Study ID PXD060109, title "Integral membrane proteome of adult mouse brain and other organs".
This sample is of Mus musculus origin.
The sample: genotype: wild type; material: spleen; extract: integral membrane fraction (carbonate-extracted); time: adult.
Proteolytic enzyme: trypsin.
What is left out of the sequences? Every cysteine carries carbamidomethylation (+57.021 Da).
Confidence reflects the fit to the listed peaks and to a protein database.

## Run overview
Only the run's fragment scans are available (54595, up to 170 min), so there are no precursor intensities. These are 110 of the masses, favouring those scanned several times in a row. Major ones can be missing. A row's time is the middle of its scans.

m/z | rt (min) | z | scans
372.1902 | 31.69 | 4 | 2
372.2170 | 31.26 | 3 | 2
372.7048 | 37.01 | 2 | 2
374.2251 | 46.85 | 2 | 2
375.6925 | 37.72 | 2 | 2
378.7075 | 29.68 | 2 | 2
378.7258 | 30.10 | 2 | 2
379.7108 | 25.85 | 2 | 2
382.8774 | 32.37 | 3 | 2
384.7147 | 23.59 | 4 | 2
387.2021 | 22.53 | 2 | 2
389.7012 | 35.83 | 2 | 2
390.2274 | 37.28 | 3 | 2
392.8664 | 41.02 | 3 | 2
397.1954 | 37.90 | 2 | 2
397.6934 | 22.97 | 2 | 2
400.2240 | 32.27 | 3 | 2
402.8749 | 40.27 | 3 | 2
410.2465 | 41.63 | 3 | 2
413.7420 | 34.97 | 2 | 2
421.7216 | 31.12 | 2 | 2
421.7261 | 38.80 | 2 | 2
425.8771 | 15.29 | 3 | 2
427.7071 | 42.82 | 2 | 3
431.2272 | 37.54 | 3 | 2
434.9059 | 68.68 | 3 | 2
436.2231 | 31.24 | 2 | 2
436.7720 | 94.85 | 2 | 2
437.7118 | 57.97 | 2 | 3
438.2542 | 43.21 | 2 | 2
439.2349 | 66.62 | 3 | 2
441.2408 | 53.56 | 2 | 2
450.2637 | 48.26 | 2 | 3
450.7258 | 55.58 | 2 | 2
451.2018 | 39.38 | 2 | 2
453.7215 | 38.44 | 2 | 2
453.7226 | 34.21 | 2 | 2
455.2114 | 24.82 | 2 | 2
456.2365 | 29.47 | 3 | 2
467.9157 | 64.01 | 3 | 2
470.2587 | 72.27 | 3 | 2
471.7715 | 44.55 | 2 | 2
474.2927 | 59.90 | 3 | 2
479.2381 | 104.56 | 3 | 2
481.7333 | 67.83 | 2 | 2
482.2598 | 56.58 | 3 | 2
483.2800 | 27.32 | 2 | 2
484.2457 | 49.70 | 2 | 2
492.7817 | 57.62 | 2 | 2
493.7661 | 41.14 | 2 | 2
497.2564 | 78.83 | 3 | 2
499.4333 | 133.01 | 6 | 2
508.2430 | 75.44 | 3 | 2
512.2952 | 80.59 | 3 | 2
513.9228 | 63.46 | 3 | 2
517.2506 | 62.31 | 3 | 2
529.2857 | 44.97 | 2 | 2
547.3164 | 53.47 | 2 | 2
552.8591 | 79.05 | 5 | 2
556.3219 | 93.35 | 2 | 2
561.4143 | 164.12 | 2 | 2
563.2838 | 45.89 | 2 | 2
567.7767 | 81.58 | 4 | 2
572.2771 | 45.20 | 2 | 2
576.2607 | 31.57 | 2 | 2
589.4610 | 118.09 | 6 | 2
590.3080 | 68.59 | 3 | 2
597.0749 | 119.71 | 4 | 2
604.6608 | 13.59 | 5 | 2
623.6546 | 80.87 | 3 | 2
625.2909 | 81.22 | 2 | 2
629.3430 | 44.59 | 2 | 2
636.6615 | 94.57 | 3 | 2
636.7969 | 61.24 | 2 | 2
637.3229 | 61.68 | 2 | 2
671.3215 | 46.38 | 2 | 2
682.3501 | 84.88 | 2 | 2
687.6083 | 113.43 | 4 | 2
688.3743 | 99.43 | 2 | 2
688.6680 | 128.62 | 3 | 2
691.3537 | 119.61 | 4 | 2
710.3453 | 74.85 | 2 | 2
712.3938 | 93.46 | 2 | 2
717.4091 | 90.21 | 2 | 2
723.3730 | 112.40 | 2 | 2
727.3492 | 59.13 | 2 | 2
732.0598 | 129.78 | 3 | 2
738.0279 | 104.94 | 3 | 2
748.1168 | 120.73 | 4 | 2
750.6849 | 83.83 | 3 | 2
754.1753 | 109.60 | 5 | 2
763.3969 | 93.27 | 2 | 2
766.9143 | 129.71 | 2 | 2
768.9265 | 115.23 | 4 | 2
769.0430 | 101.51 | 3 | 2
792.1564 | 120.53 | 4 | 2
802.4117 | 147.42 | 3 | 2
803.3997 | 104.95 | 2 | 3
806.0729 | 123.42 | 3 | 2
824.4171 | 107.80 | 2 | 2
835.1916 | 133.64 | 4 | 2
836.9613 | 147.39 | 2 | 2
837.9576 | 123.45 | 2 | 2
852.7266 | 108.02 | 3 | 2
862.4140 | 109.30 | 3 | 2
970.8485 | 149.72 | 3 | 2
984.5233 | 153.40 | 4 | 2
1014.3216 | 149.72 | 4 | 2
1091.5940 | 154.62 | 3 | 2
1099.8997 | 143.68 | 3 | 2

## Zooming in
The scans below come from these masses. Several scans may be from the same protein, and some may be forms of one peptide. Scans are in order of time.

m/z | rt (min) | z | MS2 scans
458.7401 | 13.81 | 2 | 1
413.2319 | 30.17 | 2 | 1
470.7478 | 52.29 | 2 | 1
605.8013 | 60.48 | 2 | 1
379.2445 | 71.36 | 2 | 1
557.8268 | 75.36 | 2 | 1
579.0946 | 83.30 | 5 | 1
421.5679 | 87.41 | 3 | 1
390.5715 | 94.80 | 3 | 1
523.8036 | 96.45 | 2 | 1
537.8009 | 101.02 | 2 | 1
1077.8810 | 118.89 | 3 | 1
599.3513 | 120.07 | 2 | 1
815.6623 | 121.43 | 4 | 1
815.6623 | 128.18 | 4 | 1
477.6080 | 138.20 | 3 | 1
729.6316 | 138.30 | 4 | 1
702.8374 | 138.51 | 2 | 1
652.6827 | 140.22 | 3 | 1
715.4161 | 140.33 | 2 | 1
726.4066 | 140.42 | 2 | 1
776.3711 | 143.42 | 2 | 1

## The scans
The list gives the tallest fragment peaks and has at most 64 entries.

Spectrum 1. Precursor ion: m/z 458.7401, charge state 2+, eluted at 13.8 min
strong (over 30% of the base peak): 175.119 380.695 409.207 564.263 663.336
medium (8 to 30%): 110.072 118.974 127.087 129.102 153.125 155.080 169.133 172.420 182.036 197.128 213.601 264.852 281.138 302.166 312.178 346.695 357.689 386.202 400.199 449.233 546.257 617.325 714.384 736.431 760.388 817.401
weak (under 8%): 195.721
Assignments: y1 (175.119), y2 (312.178), y3 (449.233), y4 (564.263), y5 (663.336), y6 (760.388), y6++ (380.695), y7 (817.401), y7++ (409.207), y4-H2O (546.257), y7-H2O++ (400.199), a2 (129.102), internal-GP-CO (127.087), internal-GP (155.080), internal-PV-CO (169.133), internal-PV (197.128), imm H (110.072)
Proposed peptide: VGPVS(fo)HHR
How sure: probable
Runners-up: none in contention
From: Dolichyl-diphosphooligosaccharide--protein glycosyltransferase 48 kDa subunit (Ddost, O54734)

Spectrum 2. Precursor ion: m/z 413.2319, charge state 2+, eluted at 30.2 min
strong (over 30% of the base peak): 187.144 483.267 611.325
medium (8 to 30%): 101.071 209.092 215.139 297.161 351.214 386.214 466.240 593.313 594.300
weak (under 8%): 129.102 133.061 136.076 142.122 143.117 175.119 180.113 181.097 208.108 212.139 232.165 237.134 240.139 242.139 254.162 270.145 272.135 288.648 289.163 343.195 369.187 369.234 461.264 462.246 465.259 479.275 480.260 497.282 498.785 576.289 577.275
Assignments: y1 (133.061), y2 (289.163), y3 (386.214), y4 (483.267), y4++ (242.139), y5 (611.325), b2 (215.139), b3 (343.195), y2-NH3 (272.135), y3-NH3 (369.187), y4-H2O (465.259), y4-NH3 (466.240), y5-NH3 (594.300), a2 (187.144), internal-PR (254.162), internal-PPR (351.214), internal-QPPR (479.275), imm Q (101.071)
Proposed peptide: TIQPPRN
How sure: secure
Runners-up: none in contention
From: Leukocyte surface antigen CD47 (Cd47, Q61735)

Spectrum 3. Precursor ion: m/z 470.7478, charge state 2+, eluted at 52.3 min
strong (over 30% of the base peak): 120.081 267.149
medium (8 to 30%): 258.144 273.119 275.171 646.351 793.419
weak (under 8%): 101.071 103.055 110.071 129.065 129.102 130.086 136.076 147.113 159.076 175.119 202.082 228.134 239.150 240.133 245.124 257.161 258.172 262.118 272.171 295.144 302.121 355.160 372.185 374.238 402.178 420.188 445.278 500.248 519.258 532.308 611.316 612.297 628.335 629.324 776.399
Assignments: y1 (147.113), y2 (275.171), y3 (374.238), y4 (445.278), y5 (532.308), y6 (646.351), y7 (793.419), b2 (295.144), y1-H2O (129.102), y1-NH3 (130.086), y2-H2O (257.161), y2-NH3 (258.144), y6-H2O (628.335), y6-NH3 (629.324), y7-NH3 (776.399), a2 (267.149), internal-SA (159.076), internal-NS (202.082), internal-VQ (228.134), internal-FN (262.118), internal-NSA (273.119), internal-NSAV (372.185), internal-FNSA (420.188), imm Q (101.071), imm F (120.081)
Proposed peptide: FFNSAVQK
How sure: secure
Runners-up: none in contention
From: Dolichyl-diphosphooligosaccharide--protein glycosyltransferase 48 kDa subunit (Ddost, O54734)

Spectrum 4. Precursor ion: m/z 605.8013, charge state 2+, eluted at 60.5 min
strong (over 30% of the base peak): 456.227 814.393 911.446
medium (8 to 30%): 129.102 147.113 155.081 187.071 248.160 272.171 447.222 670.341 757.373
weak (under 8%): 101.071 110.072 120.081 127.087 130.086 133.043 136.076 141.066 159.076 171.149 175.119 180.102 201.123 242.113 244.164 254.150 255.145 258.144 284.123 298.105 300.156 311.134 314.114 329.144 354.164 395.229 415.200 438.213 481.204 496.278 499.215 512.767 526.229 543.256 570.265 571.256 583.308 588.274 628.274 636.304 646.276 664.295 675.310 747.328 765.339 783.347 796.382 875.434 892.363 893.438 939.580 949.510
Assignments: y1 (147.113), y2 (248.160), y3 (395.229), y4 (496.278), y5 (583.308), y6 (670.341), y7 (757.373), y8 (814.393), y9 (911.446), y9++ (456.227), y10++ (512.767), b2 (187.071), b3 (300.156), y1-H2O (129.102), y1-NH3 (130.086), y8-H2O (796.382), y9-H2O (893.438), y9-H2O++ (447.222), a2 (159.076), internal-PG-CO (127.087), internal-PG (155.081), internal-PGS (242.113), internal-PGSS (329.144), imm F (120.081)
Proposed peptide: ADLPGSSSTFTK
How sure: secure
Runners-up: none in contention
From: Sorbin and SH3 domain-containing protein 2 (Sorbs2, Q3UTJ2)

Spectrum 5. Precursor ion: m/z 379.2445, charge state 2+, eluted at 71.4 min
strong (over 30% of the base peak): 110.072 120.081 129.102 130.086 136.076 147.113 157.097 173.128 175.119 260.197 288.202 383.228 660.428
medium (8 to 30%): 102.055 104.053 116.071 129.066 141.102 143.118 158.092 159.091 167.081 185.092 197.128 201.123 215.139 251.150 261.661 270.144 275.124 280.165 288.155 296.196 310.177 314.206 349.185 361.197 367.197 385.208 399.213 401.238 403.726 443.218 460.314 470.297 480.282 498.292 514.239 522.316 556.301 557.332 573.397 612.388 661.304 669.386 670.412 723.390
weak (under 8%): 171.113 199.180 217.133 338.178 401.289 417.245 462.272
Assignments: y1 (147.113), y2 (260.197), y4 (460.314), y5 (573.397), y6 (660.428), b2 (185.092), b4 (385.208), b5 (498.292), y1-H2O (129.102), y1-NH3 (130.086), b2-H2O (167.081), b3-H2O (280.165), b4-H2O (367.197), b5-H2O (480.282), a2 (157.097), a5 (470.297), internal-SLS-H2O (270.144), internal-SLS (288.155), internal-LSL-H2O (296.196), internal-LSL (314.206), internal-SLSL (401.238)
Proposed peptide: PSLSLIK
How sure: secure
Runners-up: none in contention
From: Dolichyl-diphosphooligosaccharide--protein glycosyltransferase 48 kDa subunit (Ddost, O54734)

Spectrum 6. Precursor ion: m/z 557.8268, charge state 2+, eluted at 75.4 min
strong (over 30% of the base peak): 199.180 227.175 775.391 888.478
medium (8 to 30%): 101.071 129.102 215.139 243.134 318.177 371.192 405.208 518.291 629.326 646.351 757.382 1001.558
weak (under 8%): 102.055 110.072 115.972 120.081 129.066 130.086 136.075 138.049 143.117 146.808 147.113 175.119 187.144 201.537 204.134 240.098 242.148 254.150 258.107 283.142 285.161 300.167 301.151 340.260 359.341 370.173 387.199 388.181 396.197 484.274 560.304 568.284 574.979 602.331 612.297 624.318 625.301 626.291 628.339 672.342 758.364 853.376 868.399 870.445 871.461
Assignments: y1 (147.113), y2 (204.134), y3 (318.177), y4 (405.208), y5 (518.291), y6 (646.351), y7 (775.391), y8 (888.478), y9 (1001.558), b2 (227.175), b3 (340.260), y1-H2O (129.102), y1-NH3 (130.086), y3-H2O (300.167), y3-NH3 (301.151), y4-H2O (387.199), y4-NH3 (388.181), y6-H2O (628.339), y6-NH3 (629.326), y7-H2O (757.382), y7-NH3 (758.364), a2 (199.180), internal-IE-CO (215.139), internal-EQ-H2O (240.098), internal-QL (242.148), internal-IE (243.134), internal-EQ (258.107), internal-IEQ (371.192), internal-IIEQ (484.274), imm Q (101.071), imm E (102.055)
Proposed peptide: IIIEQLSNGK
How sure: secure
Runners-up: none in contention
From: Dolichyl-diphosphooligosaccharide--protein glycosyltransferase 48 kDa subunit (Ddost, O54734)

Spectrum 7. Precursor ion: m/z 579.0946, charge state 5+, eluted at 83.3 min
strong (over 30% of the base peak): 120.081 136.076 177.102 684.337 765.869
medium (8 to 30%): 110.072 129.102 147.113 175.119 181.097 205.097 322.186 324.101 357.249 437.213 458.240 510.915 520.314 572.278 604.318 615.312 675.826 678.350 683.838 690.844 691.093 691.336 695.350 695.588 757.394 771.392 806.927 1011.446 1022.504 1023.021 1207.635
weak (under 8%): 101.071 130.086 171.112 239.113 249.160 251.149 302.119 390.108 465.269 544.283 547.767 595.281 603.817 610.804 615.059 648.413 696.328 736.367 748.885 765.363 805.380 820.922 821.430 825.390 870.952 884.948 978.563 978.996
Assignments: y1 (175.119), y4 (595.281), y5 (696.328), y12++ (757.394), y13++ (806.927), y14++ (870.952), y16++ (978.996), y17++ (1022.504), y18+++ (736.367), b2 (171.112), b5 (572.278), y12-NH3++ (748.885), a5 (544.283), imm Q (101.071), imm H (110.072), imm Y (136.076)
Proposed peptide: LGYTHLYSS(fo)TQVSVRPLQHTQYER
How sure: outside chance
Runners-up: none in contention
From: Dolichyl-diphosphooligosaccharide--protein glycosyltransferase 48 kDa subunit (Ddost, O54734), if the peptide is right

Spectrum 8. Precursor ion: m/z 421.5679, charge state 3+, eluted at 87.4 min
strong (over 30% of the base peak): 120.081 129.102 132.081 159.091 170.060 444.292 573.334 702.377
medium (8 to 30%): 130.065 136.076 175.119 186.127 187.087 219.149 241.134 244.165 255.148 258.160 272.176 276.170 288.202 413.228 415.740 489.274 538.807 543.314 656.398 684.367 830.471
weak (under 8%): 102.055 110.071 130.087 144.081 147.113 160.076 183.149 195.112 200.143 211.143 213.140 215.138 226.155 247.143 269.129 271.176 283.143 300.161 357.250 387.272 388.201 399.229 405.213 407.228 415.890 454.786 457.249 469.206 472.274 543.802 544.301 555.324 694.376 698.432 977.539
Assignments: y1 (175.119), y2 (288.202), y3 (387.272), y4 (444.292), y5 (573.334), y6 (702.377), y7 (830.471), y7++ (415.740), y8 (977.539), y8++ (489.274), y9++ (538.807), y2-NH3 (271.176), y5-H2O (555.324), y6-H2O (684.367), y7-NH3++ (407.228), a2 (258.160), p-NH3+++ (415.890), internal-VF-CO (219.149), internal-VF (247.143), internal-FK (276.170), internal-FKE (405.213), imm E (102.055), imm F (120.081), imm W (159.091)
Proposed peptide: WVFKEEGVLR
How sure: secure
Runners-up: none in contention
From: Dolichyl-diphosphooligosaccharide--protein glycosyltransferase 48 kDa subunit (Ddost, O54734)
Likely also present: WLADLPK (2+), giving y1 (147.113), y2 (244.165), y3 (357.250), y4 (472.274), y5 (543.314), y6 (656.398)

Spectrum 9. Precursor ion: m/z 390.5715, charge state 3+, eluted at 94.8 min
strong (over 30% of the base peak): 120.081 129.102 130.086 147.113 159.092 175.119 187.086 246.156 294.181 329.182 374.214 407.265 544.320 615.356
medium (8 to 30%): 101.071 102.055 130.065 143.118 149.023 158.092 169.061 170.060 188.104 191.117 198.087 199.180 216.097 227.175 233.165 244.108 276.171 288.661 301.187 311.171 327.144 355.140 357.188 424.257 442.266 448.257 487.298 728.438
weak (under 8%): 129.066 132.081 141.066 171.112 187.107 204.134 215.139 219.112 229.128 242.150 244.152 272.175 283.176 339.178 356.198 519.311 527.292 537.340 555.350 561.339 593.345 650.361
Assignments: y1 (175.119), y2 (246.156), y3 (374.214), y4 (487.298), y4++ (244.152), y5 (544.320), y6 (615.356), y7 (728.438), b2 (216.097), b3 (329.182), b4 (442.266), b5 (555.350), y1-NH3 (158.092), y2-NH3 (229.128), y3-NH3 (357.188), y5-NH3 (527.292), b2-H2O (198.087), b3-H2O (311.171), b4-H2O (424.257), b5-H2O (537.340), a2 (188.104), a3 (301.187), internal-AG (129.066), internal-GL-CO (143.118), internal-GL (171.112), internal-LL-CO (199.180), internal-TL (215.139), internal-LL (227.175), internal-LQ (242.150), imm Q (101.071)
Proposed peptide: NTLLIAGLQAR
How sure: secure
Runners-up: none in contention
From: Dolichyl-diphosphooligosaccharide--protein glycosyltransferase 48 kDa subunit (Ddost, O54734)

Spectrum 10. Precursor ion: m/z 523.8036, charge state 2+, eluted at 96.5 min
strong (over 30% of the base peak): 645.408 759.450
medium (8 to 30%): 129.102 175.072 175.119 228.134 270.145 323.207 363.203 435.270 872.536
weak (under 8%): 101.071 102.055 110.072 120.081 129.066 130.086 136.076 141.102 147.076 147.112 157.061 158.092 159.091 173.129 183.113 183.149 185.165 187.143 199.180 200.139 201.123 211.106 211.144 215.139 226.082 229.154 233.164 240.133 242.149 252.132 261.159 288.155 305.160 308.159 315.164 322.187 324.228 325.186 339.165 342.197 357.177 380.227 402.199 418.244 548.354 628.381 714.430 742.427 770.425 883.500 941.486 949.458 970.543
Assignments: y1 (175.119), y2 (322.187), y3 (435.270), y4 (548.354), y5 (645.408), y5++ (323.207), y6 (759.450), y6++ (380.227), y7 (872.536), b2 (175.072), b3 (288.155), b4 (402.199), y1-NH3 (158.092), y2-NH3 (305.160), y3-NH3 (418.244), y5-NH3 (628.381), y6-NH3 (742.427), b2-H2O (157.061), b3-H2O (270.145), a2 (147.076), internal-SL-CO (173.129), internal-SL-H2O (183.113), internal-PI-CO (183.149), internal-LN-CO (200.139), internal-SL (201.123), internal-PI (211.144), internal-LN (228.134), internal-LF-CO (233.164), internal-LF (261.159), internal-SLN (315.164), internal-PIL (324.228), internal-LNP (325.186), imm F (120.081)
Proposed peptide: SSLNPILFR
How sure: secure
Runners-up: none in contention
From: Dolichyl-diphosphooligosaccharide--protein glycosyltransferase 48 kDa subunit (Ddost, O54734)

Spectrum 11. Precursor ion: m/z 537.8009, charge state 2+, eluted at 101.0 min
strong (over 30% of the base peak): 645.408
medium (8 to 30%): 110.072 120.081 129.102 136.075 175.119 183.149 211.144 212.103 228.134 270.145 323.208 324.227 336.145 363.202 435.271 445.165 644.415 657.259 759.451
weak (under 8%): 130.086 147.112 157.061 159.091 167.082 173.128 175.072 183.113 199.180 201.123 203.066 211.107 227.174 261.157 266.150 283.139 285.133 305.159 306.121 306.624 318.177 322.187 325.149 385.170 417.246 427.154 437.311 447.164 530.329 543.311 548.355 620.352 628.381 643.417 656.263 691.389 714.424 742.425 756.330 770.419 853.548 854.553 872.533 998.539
Relative to scan 10, the neutral mass is about 27.99 Da heavier. Shared peaks include scan 10's y1, y2, y3, y4, y5, y5++, y6 and y7. Shifted by that mass: that scan's b2 to 203.066.
Assignments: y1 (175.119), y2 (322.187), y3 (435.271), y4 (548.355), y5 (645.408), y5++ (323.208), y6 (759.451), y7 (872.533), b2 (203.066), y2-NH3 (305.159), y5-NH3 (628.381), y6-NH3 (742.425), a2 (175.072), internal-PIL (324.227), imm F (120.081)
Proposed peptide: (fo)-SSLNPILFR
How sure: uncertain
Runners-up: S(fo)SLNPILFR (outside chance); SS(fo)LNPILFR (outside chance)
The fragments leave the site open.
From: Dolichyl-diphosphooligosaccharide--protein glycosyltransferase 48 kDa subunit (Ddost, O54734)

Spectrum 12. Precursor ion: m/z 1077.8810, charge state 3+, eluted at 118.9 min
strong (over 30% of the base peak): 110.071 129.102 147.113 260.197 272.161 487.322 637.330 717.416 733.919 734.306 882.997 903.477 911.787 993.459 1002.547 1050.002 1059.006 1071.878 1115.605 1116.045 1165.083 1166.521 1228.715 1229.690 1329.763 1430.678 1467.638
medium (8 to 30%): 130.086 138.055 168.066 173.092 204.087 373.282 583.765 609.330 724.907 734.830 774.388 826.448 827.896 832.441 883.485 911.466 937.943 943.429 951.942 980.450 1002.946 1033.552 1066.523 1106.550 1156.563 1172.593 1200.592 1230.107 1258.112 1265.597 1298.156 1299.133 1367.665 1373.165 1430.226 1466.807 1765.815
Assignments: y1 (147.113), y2 (260.197), y3 (373.282), y4 (487.322), y6 (717.416), y7 (832.441), y8 (903.477), y9 (1002.547), y11 (1228.715), y12 (1329.763), y13++ (733.919), y15++ (826.448), y16++ (882.997), y19++ (1033.552), y23++ (1298.156), b2 (173.092), b3 (272.161), b6 (637.330), b7 (774.388), b10 (1166.521), b10++ (583.765), b11 (1265.597), b13 (1467.638), b16 (1765.815), b17++ (951.942), b19++ (1059.006), b21++ (1165.083), b22++ (1200.592), b23++ (1258.112), b25++ (1373.165), y1-H2O (129.102), y1-NH3 (130.086), y13-H2O++ (724.907), b17-NH3++ (943.429), b18-H2O++ (993.459), b19-H2O++ (1050.002), b20-H2O++ (1106.550), b21-NH3++ (1156.563), p-H2O+++ (1071.878), imm H (110.071)
Proposed peptide: TAVIDHHNYDVSDLGQHTLIVADTENLLK
How sure: secure
Runners-up: none in contention
From: Dolichyl-diphosphooligosaccharide--protein glycosyltransferase 48 kDa subunit (Ddost, O54734)

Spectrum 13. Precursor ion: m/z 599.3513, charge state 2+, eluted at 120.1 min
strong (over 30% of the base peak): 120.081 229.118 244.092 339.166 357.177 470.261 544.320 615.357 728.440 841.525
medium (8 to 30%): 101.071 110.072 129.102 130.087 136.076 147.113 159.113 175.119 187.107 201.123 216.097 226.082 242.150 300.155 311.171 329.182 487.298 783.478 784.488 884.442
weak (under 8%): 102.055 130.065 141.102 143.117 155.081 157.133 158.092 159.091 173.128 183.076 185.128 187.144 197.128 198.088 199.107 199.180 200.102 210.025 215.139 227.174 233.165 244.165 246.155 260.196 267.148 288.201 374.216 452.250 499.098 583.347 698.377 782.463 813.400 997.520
Relative to scan 9, the neutral mass is about 28.00 Da heavier. The peaks in common include that scan's y1, y2, y3, y4, y5, y6 and y7. Shifted by that mass: scan 9's b2 to 244.092, b3 to 357.177, b4 to 470.261, b5 to 583.347.
Assignments: y1 (175.119), y2 (246.155), y3 (374.216), y4 (487.298), y5 (544.320), y6 (615.357), y7 (728.440), y8 (841.525), b2 (244.092), b3 (357.177), b4 (470.261), b5 (583.347), y1-NH3 (158.092), b2-H2O (226.082), b3-H2O (339.166), b4-H2O (452.250), a2 (216.097), a3 (329.182), internal-IA-CO (157.133), internal-IA (185.128), internal-TL-CO (187.144), internal-TL-H2O (197.128), internal-LL-CO (199.180), internal-QA (200.102), internal-TL (215.139), internal-LL (227.174), internal-LQ (242.150), imm Q (101.071)
Proposed peptide: (fo)-NTLLIAGLQAR
How sure: favoured
Runners-up: NT(fo)LLIAGLQAR (outside chance)
The fragments leave the site open.
From: Dolichyl-diphosphooligosaccharide--protein glycosyltransferase 48 kDa subunit (Ddost, O54734)

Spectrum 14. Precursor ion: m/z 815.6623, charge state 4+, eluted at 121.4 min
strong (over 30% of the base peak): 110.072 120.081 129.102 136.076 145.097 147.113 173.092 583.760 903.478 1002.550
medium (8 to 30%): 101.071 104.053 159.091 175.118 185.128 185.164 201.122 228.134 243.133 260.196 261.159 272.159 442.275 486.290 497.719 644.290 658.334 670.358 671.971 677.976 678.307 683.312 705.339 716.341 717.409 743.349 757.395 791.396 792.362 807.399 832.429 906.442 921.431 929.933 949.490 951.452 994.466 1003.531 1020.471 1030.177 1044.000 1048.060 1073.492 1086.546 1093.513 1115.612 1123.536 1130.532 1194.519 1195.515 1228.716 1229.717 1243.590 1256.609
Assignments: y1 (147.113), y2 (260.196), y6 (717.409), y7 (832.429), y8 (903.478), y9 (1002.550), y10 (1115.612), y11 (1228.716), y21+++ (791.396), b2 (173.092), b3 (272.159), b10++ (583.760), b17+++ (644.290), b18+++ (677.976), y1-H2O (129.102), a2 (145.097), internal-NL (228.134), imm Q (101.071), imm H (110.072), imm Y (136.076), b18+++ isotope (678.307), y11 isotope (1229.717)
Proposed peptide: TAVIDHHNYDVS(fo)DLGQHTLIVADTENLLK
How sure: outside chance
Runners-up: TAVIDHHNYDVSDLGQHT(fo)LIVADTENLLK (outside chance)
The fragments leave the site open.
From: Dolichyl-diphosphooligosaccharide--protein glycosyltransferase 48 kDa subunit (Ddost, O54734), if the peptide is right

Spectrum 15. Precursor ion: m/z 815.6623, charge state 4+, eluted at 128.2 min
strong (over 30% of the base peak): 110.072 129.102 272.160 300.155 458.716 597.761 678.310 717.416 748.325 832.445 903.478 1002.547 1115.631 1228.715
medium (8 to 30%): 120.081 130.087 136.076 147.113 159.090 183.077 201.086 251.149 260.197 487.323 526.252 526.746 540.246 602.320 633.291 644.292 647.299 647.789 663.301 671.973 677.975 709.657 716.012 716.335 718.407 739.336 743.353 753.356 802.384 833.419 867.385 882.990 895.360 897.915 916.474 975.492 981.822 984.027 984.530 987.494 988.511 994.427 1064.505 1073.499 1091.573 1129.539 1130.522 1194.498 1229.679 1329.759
Relative to scan 12, this peptide measures about 28.00 Da heavier. The peaks in common include that scan's y4, y6, y7, y8, y9, y11, y12 and y16++. Moved by the same mass, divided by the ion's charge: scan 12's b2 to 201.086, b3 to 300.155, b7 to 802.384, b10++ to 597.761.
Assignments: y1 (147.113), y2 (260.197), y4 (487.323), y6 (717.416), y7 (832.445), y8 (903.478), y9 (1002.547), y10 (1115.631), y11 (1228.715), y12 (1329.759), y16++ (882.990), y18++ (984.027), y26+++ (987.494), b2 (201.086), b3 (300.155), b7 (802.384), b8++ (458.716), b9++ (540.246), b10++ (597.761), b11++ (647.299), b13++ (748.325), b17+++ (644.292), b18+++ (677.975), b20++ (1129.539), b20+++ (753.356), y1-H2O (129.102), y1-NH3 (130.087), y9-H2O (984.530), b2-H2O (183.077), a3 (272.160), imm H (110.072), imm Y (136.076), b18+++ isotope (678.310)
Proposed peptide: (fo)-TAVIDHHNYDVSDLGQHTLIVADTENLLK
How sure: favoured
Runners-up: T(fo)AVIDHHNYDVSDLGQHTLIVADTENLLK (outside chance)
The fragments leave the site open.
From: Dolichyl-diphosphooligosaccharide--protein glycosyltransferase 48 kDa subunit (Ddost, O54734)

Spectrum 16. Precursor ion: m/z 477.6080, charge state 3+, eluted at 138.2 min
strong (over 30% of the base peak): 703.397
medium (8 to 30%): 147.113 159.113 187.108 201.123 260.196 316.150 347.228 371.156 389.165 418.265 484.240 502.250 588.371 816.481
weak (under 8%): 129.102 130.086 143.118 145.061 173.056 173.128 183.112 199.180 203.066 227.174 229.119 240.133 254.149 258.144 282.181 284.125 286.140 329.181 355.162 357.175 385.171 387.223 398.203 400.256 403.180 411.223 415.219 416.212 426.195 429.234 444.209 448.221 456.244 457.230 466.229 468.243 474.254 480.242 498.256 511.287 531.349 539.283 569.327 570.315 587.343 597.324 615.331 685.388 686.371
Assignments: y1 (147.113), y2 (260.196), y3 (347.228), y4 (418.265), y5 (531.349), y6 (588.371), y7 (703.397), y8 (816.481), b2 (201.123), b4 (387.223), b5 (502.250), b6 (615.331), y1-H2O (129.102), y1-NH3 (130.086), y4-H2O (400.256), y7-H2O (685.388), y7-NH3 (686.371), b2-H2O (183.112), b3-H2O (282.181), b5-H2O (484.240), b6-H2O (597.324), a2 (173.128), a5 (474.254), a6 (587.343), internal-N(deam)G-CO (145.061), internal-SV-CO (159.113), internal-N(deam)G (173.056), internal-SV (187.108), internal-LI-CO (199.180), internal-SD (203.066), internal-LI (227.174), internal-DL (229.119), internal-IN(deam)G (286.140), internal-SDL (316.150), internal-GIAS (329.181), internal-N(deam)GIA (357.175), internal-SVSD (389.165), internal-VSDL (415.219), internal-SDLI (429.234), internal-DLIN(deam) (457.230)
Proposed peptide: ISVSDLIN(deam)GIASLK
How sure: secure
Runners-up: none in contention
From: Leukocyte surface antigen CD47 (Cd47, Q61735)

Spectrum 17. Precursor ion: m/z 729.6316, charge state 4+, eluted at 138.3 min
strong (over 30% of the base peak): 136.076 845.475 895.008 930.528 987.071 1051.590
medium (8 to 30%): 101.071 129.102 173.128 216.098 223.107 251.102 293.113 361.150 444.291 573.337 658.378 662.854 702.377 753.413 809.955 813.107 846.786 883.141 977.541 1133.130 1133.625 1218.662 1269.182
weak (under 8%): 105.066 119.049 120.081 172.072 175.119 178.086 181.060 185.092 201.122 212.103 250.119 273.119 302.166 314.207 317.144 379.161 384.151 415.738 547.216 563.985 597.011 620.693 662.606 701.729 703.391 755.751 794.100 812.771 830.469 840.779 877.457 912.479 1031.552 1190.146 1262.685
Against scan 8, the neutral mass is about 1652.82 Da heavier. Shared peaks include that scan's y1, y4, y5, y6, y7, y7++ and y8.
Assignments: y1 (175.119), y4 (444.291), y5 (573.337), y6 (702.377), y7 (830.469), y7++ (415.738), y8 (977.541), y10 (1262.685), y12++ (753.413), y13++ (809.955), y14++ (845.475), y14+++ (563.985), y15++ (895.008), y15+++ (597.011), y16++ (930.528), y16+++ (620.693), y17++ (987.071), y17+++ (658.378), y18++ (1051.590), y19++ (1133.130), y19+++ (755.751), y20++ (1190.146), y21++ (1218.662), y21+++ (812.771), y22++ (1269.182), b2 (251.102), b3 (379.161), b3-H2O (361.150), a2 (223.107), internal-GN (172.072), internal-LS-CO (173.128), internal-LS (201.122), internal-SQ (216.098), internal-TGN (273.119), internal-YE (293.113), internal-SQT (317.144), imm Q (101.071), imm F (120.081), imm Y (136.076), y21+++ isotope (813.107), y19++ isotope (1133.625)
Proposed peptide: YSQTGNYELAVALSRWVFKEEGVLR
How sure: secure
Runners-up: none in contention
From: Dolichyl-diphosphooligosaccharide--protein glycosyltransferase 48 kDa subunit (Ddost, O54734)

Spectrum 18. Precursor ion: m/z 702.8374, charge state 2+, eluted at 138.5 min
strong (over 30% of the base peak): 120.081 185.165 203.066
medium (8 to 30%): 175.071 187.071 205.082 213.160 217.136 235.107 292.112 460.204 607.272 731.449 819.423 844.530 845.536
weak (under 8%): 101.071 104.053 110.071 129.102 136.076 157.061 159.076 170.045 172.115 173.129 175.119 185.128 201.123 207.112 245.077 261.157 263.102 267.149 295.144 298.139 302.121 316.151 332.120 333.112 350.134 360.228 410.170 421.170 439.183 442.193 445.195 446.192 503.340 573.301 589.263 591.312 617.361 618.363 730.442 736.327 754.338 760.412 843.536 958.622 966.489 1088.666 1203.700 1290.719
Assignments: y2 (205.082), y3 (292.112), y4 (439.183), b2 (213.160), b3 (360.228), b6 (591.312), b8 (819.423), b9 (966.489), y2-H2O (187.071), y4-H2O (421.170), b6-H2O (573.301), a2 (185.165), internal-SL-CO (173.129), internal-SD-CO (175.071), internal-SL (201.123), internal-SD (203.066), internal-FS-CO (207.112), internal-FS (235.107), internal-DF (263.102), internal-FF-CO (267.149), internal-FF (295.144), internal-SLD-H2O (298.139), internal-SLD (316.151), internal-FSD (350.134), internal-DFF (410.170), imm F (120.081)
Proposed peptide: VIFSGSLDFFSDA
How sure: secure
Runners-up: none in contention
From: Dolichyl-diphosphooligosaccharide--protein glycosyltransferase 48 kDa subunit (Ddost, O54734)

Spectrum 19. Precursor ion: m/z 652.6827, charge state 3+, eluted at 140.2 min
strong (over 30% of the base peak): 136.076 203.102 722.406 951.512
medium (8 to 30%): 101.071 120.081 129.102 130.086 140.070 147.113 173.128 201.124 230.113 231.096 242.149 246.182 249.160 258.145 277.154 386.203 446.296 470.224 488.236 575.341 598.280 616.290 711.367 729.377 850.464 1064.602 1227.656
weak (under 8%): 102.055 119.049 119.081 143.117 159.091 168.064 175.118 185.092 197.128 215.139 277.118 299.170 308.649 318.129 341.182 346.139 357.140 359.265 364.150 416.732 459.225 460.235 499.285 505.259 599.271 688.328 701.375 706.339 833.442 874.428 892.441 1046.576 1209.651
Assignments: y1 (147.113), y2 (246.182), y3 (359.265), y4 (446.296), y5 (575.341), y6 (722.406), y7 (850.464), y8 (951.512), y9 (1064.602), y10 (1227.656), b2 (231.096), b3 (318.129), b5 (488.236), b6 (616.290), b7 (729.377), b8 (892.441), y1-H2O (129.102), y1-NH3 (130.086), y4-NH3++ (215.139), y7-NH3 (833.442), y7-H2O++ (416.732), y9-H2O (1046.576), y10-H2O (1209.651), b4-H2O (357.140), b5-H2O (470.224), b6-H2O (598.280), b6-NH3 (599.271), b7-H2O (711.367), b8-H2O (874.428), a2 (203.102), internal-SL-CO (173.128), internal-SL (201.124), internal-TQ (230.113), internal-LQ (242.149), internal-IY-CO (249.160), internal-SGL (258.145), internal-FE (277.118), internal-IY (277.154), internal-GLQ (299.170), internal-FES-H2O (346.139), internal-FES (364.150), internal-SGLQ (386.203), imm Q (101.071), imm E (102.055), imm F (120.081), imm Y (136.076)
Proposed peptide: TESGLQIYLTQFESLVK
How sure: secure
Runners-up: none in contention
From: Endothelial protein C receptor (Procr, Q64695)

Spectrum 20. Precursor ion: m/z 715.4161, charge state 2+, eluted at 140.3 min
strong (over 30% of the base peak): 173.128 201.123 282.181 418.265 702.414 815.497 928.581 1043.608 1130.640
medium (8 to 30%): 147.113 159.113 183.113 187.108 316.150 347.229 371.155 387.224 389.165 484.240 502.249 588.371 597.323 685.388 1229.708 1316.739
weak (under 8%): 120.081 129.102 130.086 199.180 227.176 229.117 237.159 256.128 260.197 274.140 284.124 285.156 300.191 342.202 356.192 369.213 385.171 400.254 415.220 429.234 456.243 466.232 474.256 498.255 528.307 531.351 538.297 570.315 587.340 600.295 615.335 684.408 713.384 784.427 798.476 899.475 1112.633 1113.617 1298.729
Compared with scan 16, this peptide measures about 0.98 Da lighter. Shared peaks include that scan's b5, b6, y1, y2, y3, y4, y5 and y6. Moved by the same mass: scan 16's y7 to 702.414, y8 to 815.497.
Assignments: y1 (147.113), y2 (260.197), y3 (347.229), y4 (418.265), y5 (531.351), y6 (588.371), y7 (702.414), y8 (815.497), y9 (928.581), y10 (1043.608), y11 (1130.640), y12 (1229.708), y13 (1316.739), b2 (201.123), b3 (300.191), b4 (387.224), b5 (502.249), b6 (615.335), b9 (899.475), y1-H2O (129.102), y1-NH3 (130.086), y4-H2O (400.254), y7-H2O (684.408), y7-NH3 (685.388), y8-NH3 (798.476), y11-H2O (1112.633), y11-NH3 (1113.617), y13-H2O (1298.729), b2-H2O (183.113), b3-H2O (282.181), b4-H2O (369.213), b5-H2O (484.240), b6-H2O (597.323), a2 (173.128), a5 (474.256), a6 (587.340), internal-SV-CO (159.113), internal-SV (187.108), internal-LI-CO (199.180), internal-LI (227.176), internal-DL (229.117), internal-SVS-H2O (256.128), internal-SVS (274.140), internal-ING (285.156), internal-SDL (316.150), internal-DLI (342.202), internal-NGIA (356.192), internal-SVSD (389.165), internal-VSDL (415.220), internal-SDLI (429.234), internal-DLIN (456.243)
Proposed peptide: ISVSDLINGIASLK
How sure: secure
Runners-up: none in contention
From: Leukocyte surface antigen CD47 (Cd47, Q61735)

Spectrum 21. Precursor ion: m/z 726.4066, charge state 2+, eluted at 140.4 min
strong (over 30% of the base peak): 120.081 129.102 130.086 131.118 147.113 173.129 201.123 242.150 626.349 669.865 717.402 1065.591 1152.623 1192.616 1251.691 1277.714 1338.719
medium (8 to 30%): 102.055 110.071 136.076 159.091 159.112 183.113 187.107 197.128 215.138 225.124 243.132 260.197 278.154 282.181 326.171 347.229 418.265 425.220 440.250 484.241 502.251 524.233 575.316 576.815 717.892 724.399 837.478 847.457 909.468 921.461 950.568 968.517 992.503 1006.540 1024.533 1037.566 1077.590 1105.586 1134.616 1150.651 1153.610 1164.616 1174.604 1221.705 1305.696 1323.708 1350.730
Assignments: none
Proposed peptide: unknown

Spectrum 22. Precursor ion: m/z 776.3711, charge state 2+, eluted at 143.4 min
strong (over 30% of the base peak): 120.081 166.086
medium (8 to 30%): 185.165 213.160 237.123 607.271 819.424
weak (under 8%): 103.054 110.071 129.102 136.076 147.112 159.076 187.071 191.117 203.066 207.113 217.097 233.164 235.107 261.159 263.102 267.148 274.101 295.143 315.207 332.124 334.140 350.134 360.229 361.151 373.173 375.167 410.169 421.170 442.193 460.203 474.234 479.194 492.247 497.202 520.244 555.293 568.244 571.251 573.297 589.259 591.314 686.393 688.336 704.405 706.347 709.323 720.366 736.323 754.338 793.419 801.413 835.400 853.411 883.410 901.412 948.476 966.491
Relative to scan 18, the neutral mass is about 147.07 Da heavier. The peaks in common include scan 18's b2, b3, b6, b8 and b9.
Assignments: y1 (166.086), y2 (237.123), b2 (213.160), b3 (360.229), b6 (591.314), b8 (819.424), b9 (966.491), y3-H2O (334.140), y4-H2O (421.170), y5-H2O (568.244), b6-H2O (573.297), b7-H2O (686.393), b8-H2O (801.413), b9-H2O (948.476), a2 (185.165), internal-DA-CO (159.076), internal-DA (187.071), internal-SD (203.066), internal-FS-CO (207.113), internal-FS-H2O (217.097), internal-IF-CO (233.164), internal-FS (235.107), internal-IF (261.159), internal-DF (263.102), internal-FF-CO (267.148), internal-SDA (274.101), internal-FF (295.143), internal-FSD-H2O (332.124), internal-FSD (350.134), internal-GSLD (373.173), internal-DFF (410.169), internal-DFFS (497.202), imm F (120.081)
Proposed peptide: VIFSGSLDFFSDAF
How sure: secure
Runners-up: none in contention
From: Dolichyl-diphosphooligosaccharide--protein glycosyltransferase 48 kDa subunit (Ddost, O54734)

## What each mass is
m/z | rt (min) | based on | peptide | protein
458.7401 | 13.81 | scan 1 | VGPVS(fo)HHR | Ddost
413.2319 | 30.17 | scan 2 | TIQPPRN | Cd47
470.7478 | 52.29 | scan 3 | FFNSAVQK | Ddost
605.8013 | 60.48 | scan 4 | ADLPGSSSTFTK | Sorbs2
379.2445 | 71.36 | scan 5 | PSLSLIK | Ddost
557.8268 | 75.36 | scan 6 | IIIEQLSNGK | Ddost
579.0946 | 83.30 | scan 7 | LGYTHLYSS(fo)TQVSVRPLQHTQYER (only a guess) | Ddost, if the peptide is right
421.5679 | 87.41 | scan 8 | WVFKEEGVLR | Ddost
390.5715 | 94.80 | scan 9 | NTLLIAGLQAR | Ddost
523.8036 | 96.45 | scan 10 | SSLNPILFR | Ddost
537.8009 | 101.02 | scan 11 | (fo)-SSLNPILFR (site uncertain) | Ddost
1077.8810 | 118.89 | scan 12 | TAVIDHHNYDVSDLGQHTLIVADTENLLK | Ddost
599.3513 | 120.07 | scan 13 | (fo)-NTLLIAGLQAR (site uncertain) | Ddost
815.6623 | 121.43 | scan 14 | TAVIDHHNYDVS(fo)DLGQHTLIVADTENLLK (only a guess) | Ddost, if the peptide is right
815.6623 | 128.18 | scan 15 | (fo)-TAVIDHHNYDVSDLGQHTLIVADTENLLK (site uncertain) | Ddost
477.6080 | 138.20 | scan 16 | ISVSDLIN(deam)GIASLK | Cd47
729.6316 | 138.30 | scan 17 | YSQTGNYELAVALSRWVFKEEGVLR | Ddost
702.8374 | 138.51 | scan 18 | VIFSGSLDFFSDA | Ddost
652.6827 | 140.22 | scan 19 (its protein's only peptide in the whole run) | TESGLQIYLTQFESLVK | Procr (rests on one peptide)
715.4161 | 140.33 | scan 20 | ISVSDLINGIASLK | Cd47
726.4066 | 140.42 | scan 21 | unknown | -
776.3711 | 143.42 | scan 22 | VIFSGSLDFFSDAF | Ddost

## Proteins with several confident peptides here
- Scans 1, 3, 5, 6, 8, 9, 10, 11, 12, 13, 15, 17, 18 and 22: 11 peptides of Dolichyl-diphosphooligosaccharide--protein glycosyltransferase 48 kDa subunit (Ddost, O54734). These scans cover residues 67-73, 139-167, 175-183, 225-235, 240-260, 268-300 and 320-329 of its 441 residues. Scans 7 and 14 may belong here too.
- Scans 2, 16 and 20: 2 peptides of Leukocyte surface antigen CD47 (Cd47, Q61735). These scans cover residues 86-99 and 296-302 of its 303 residues.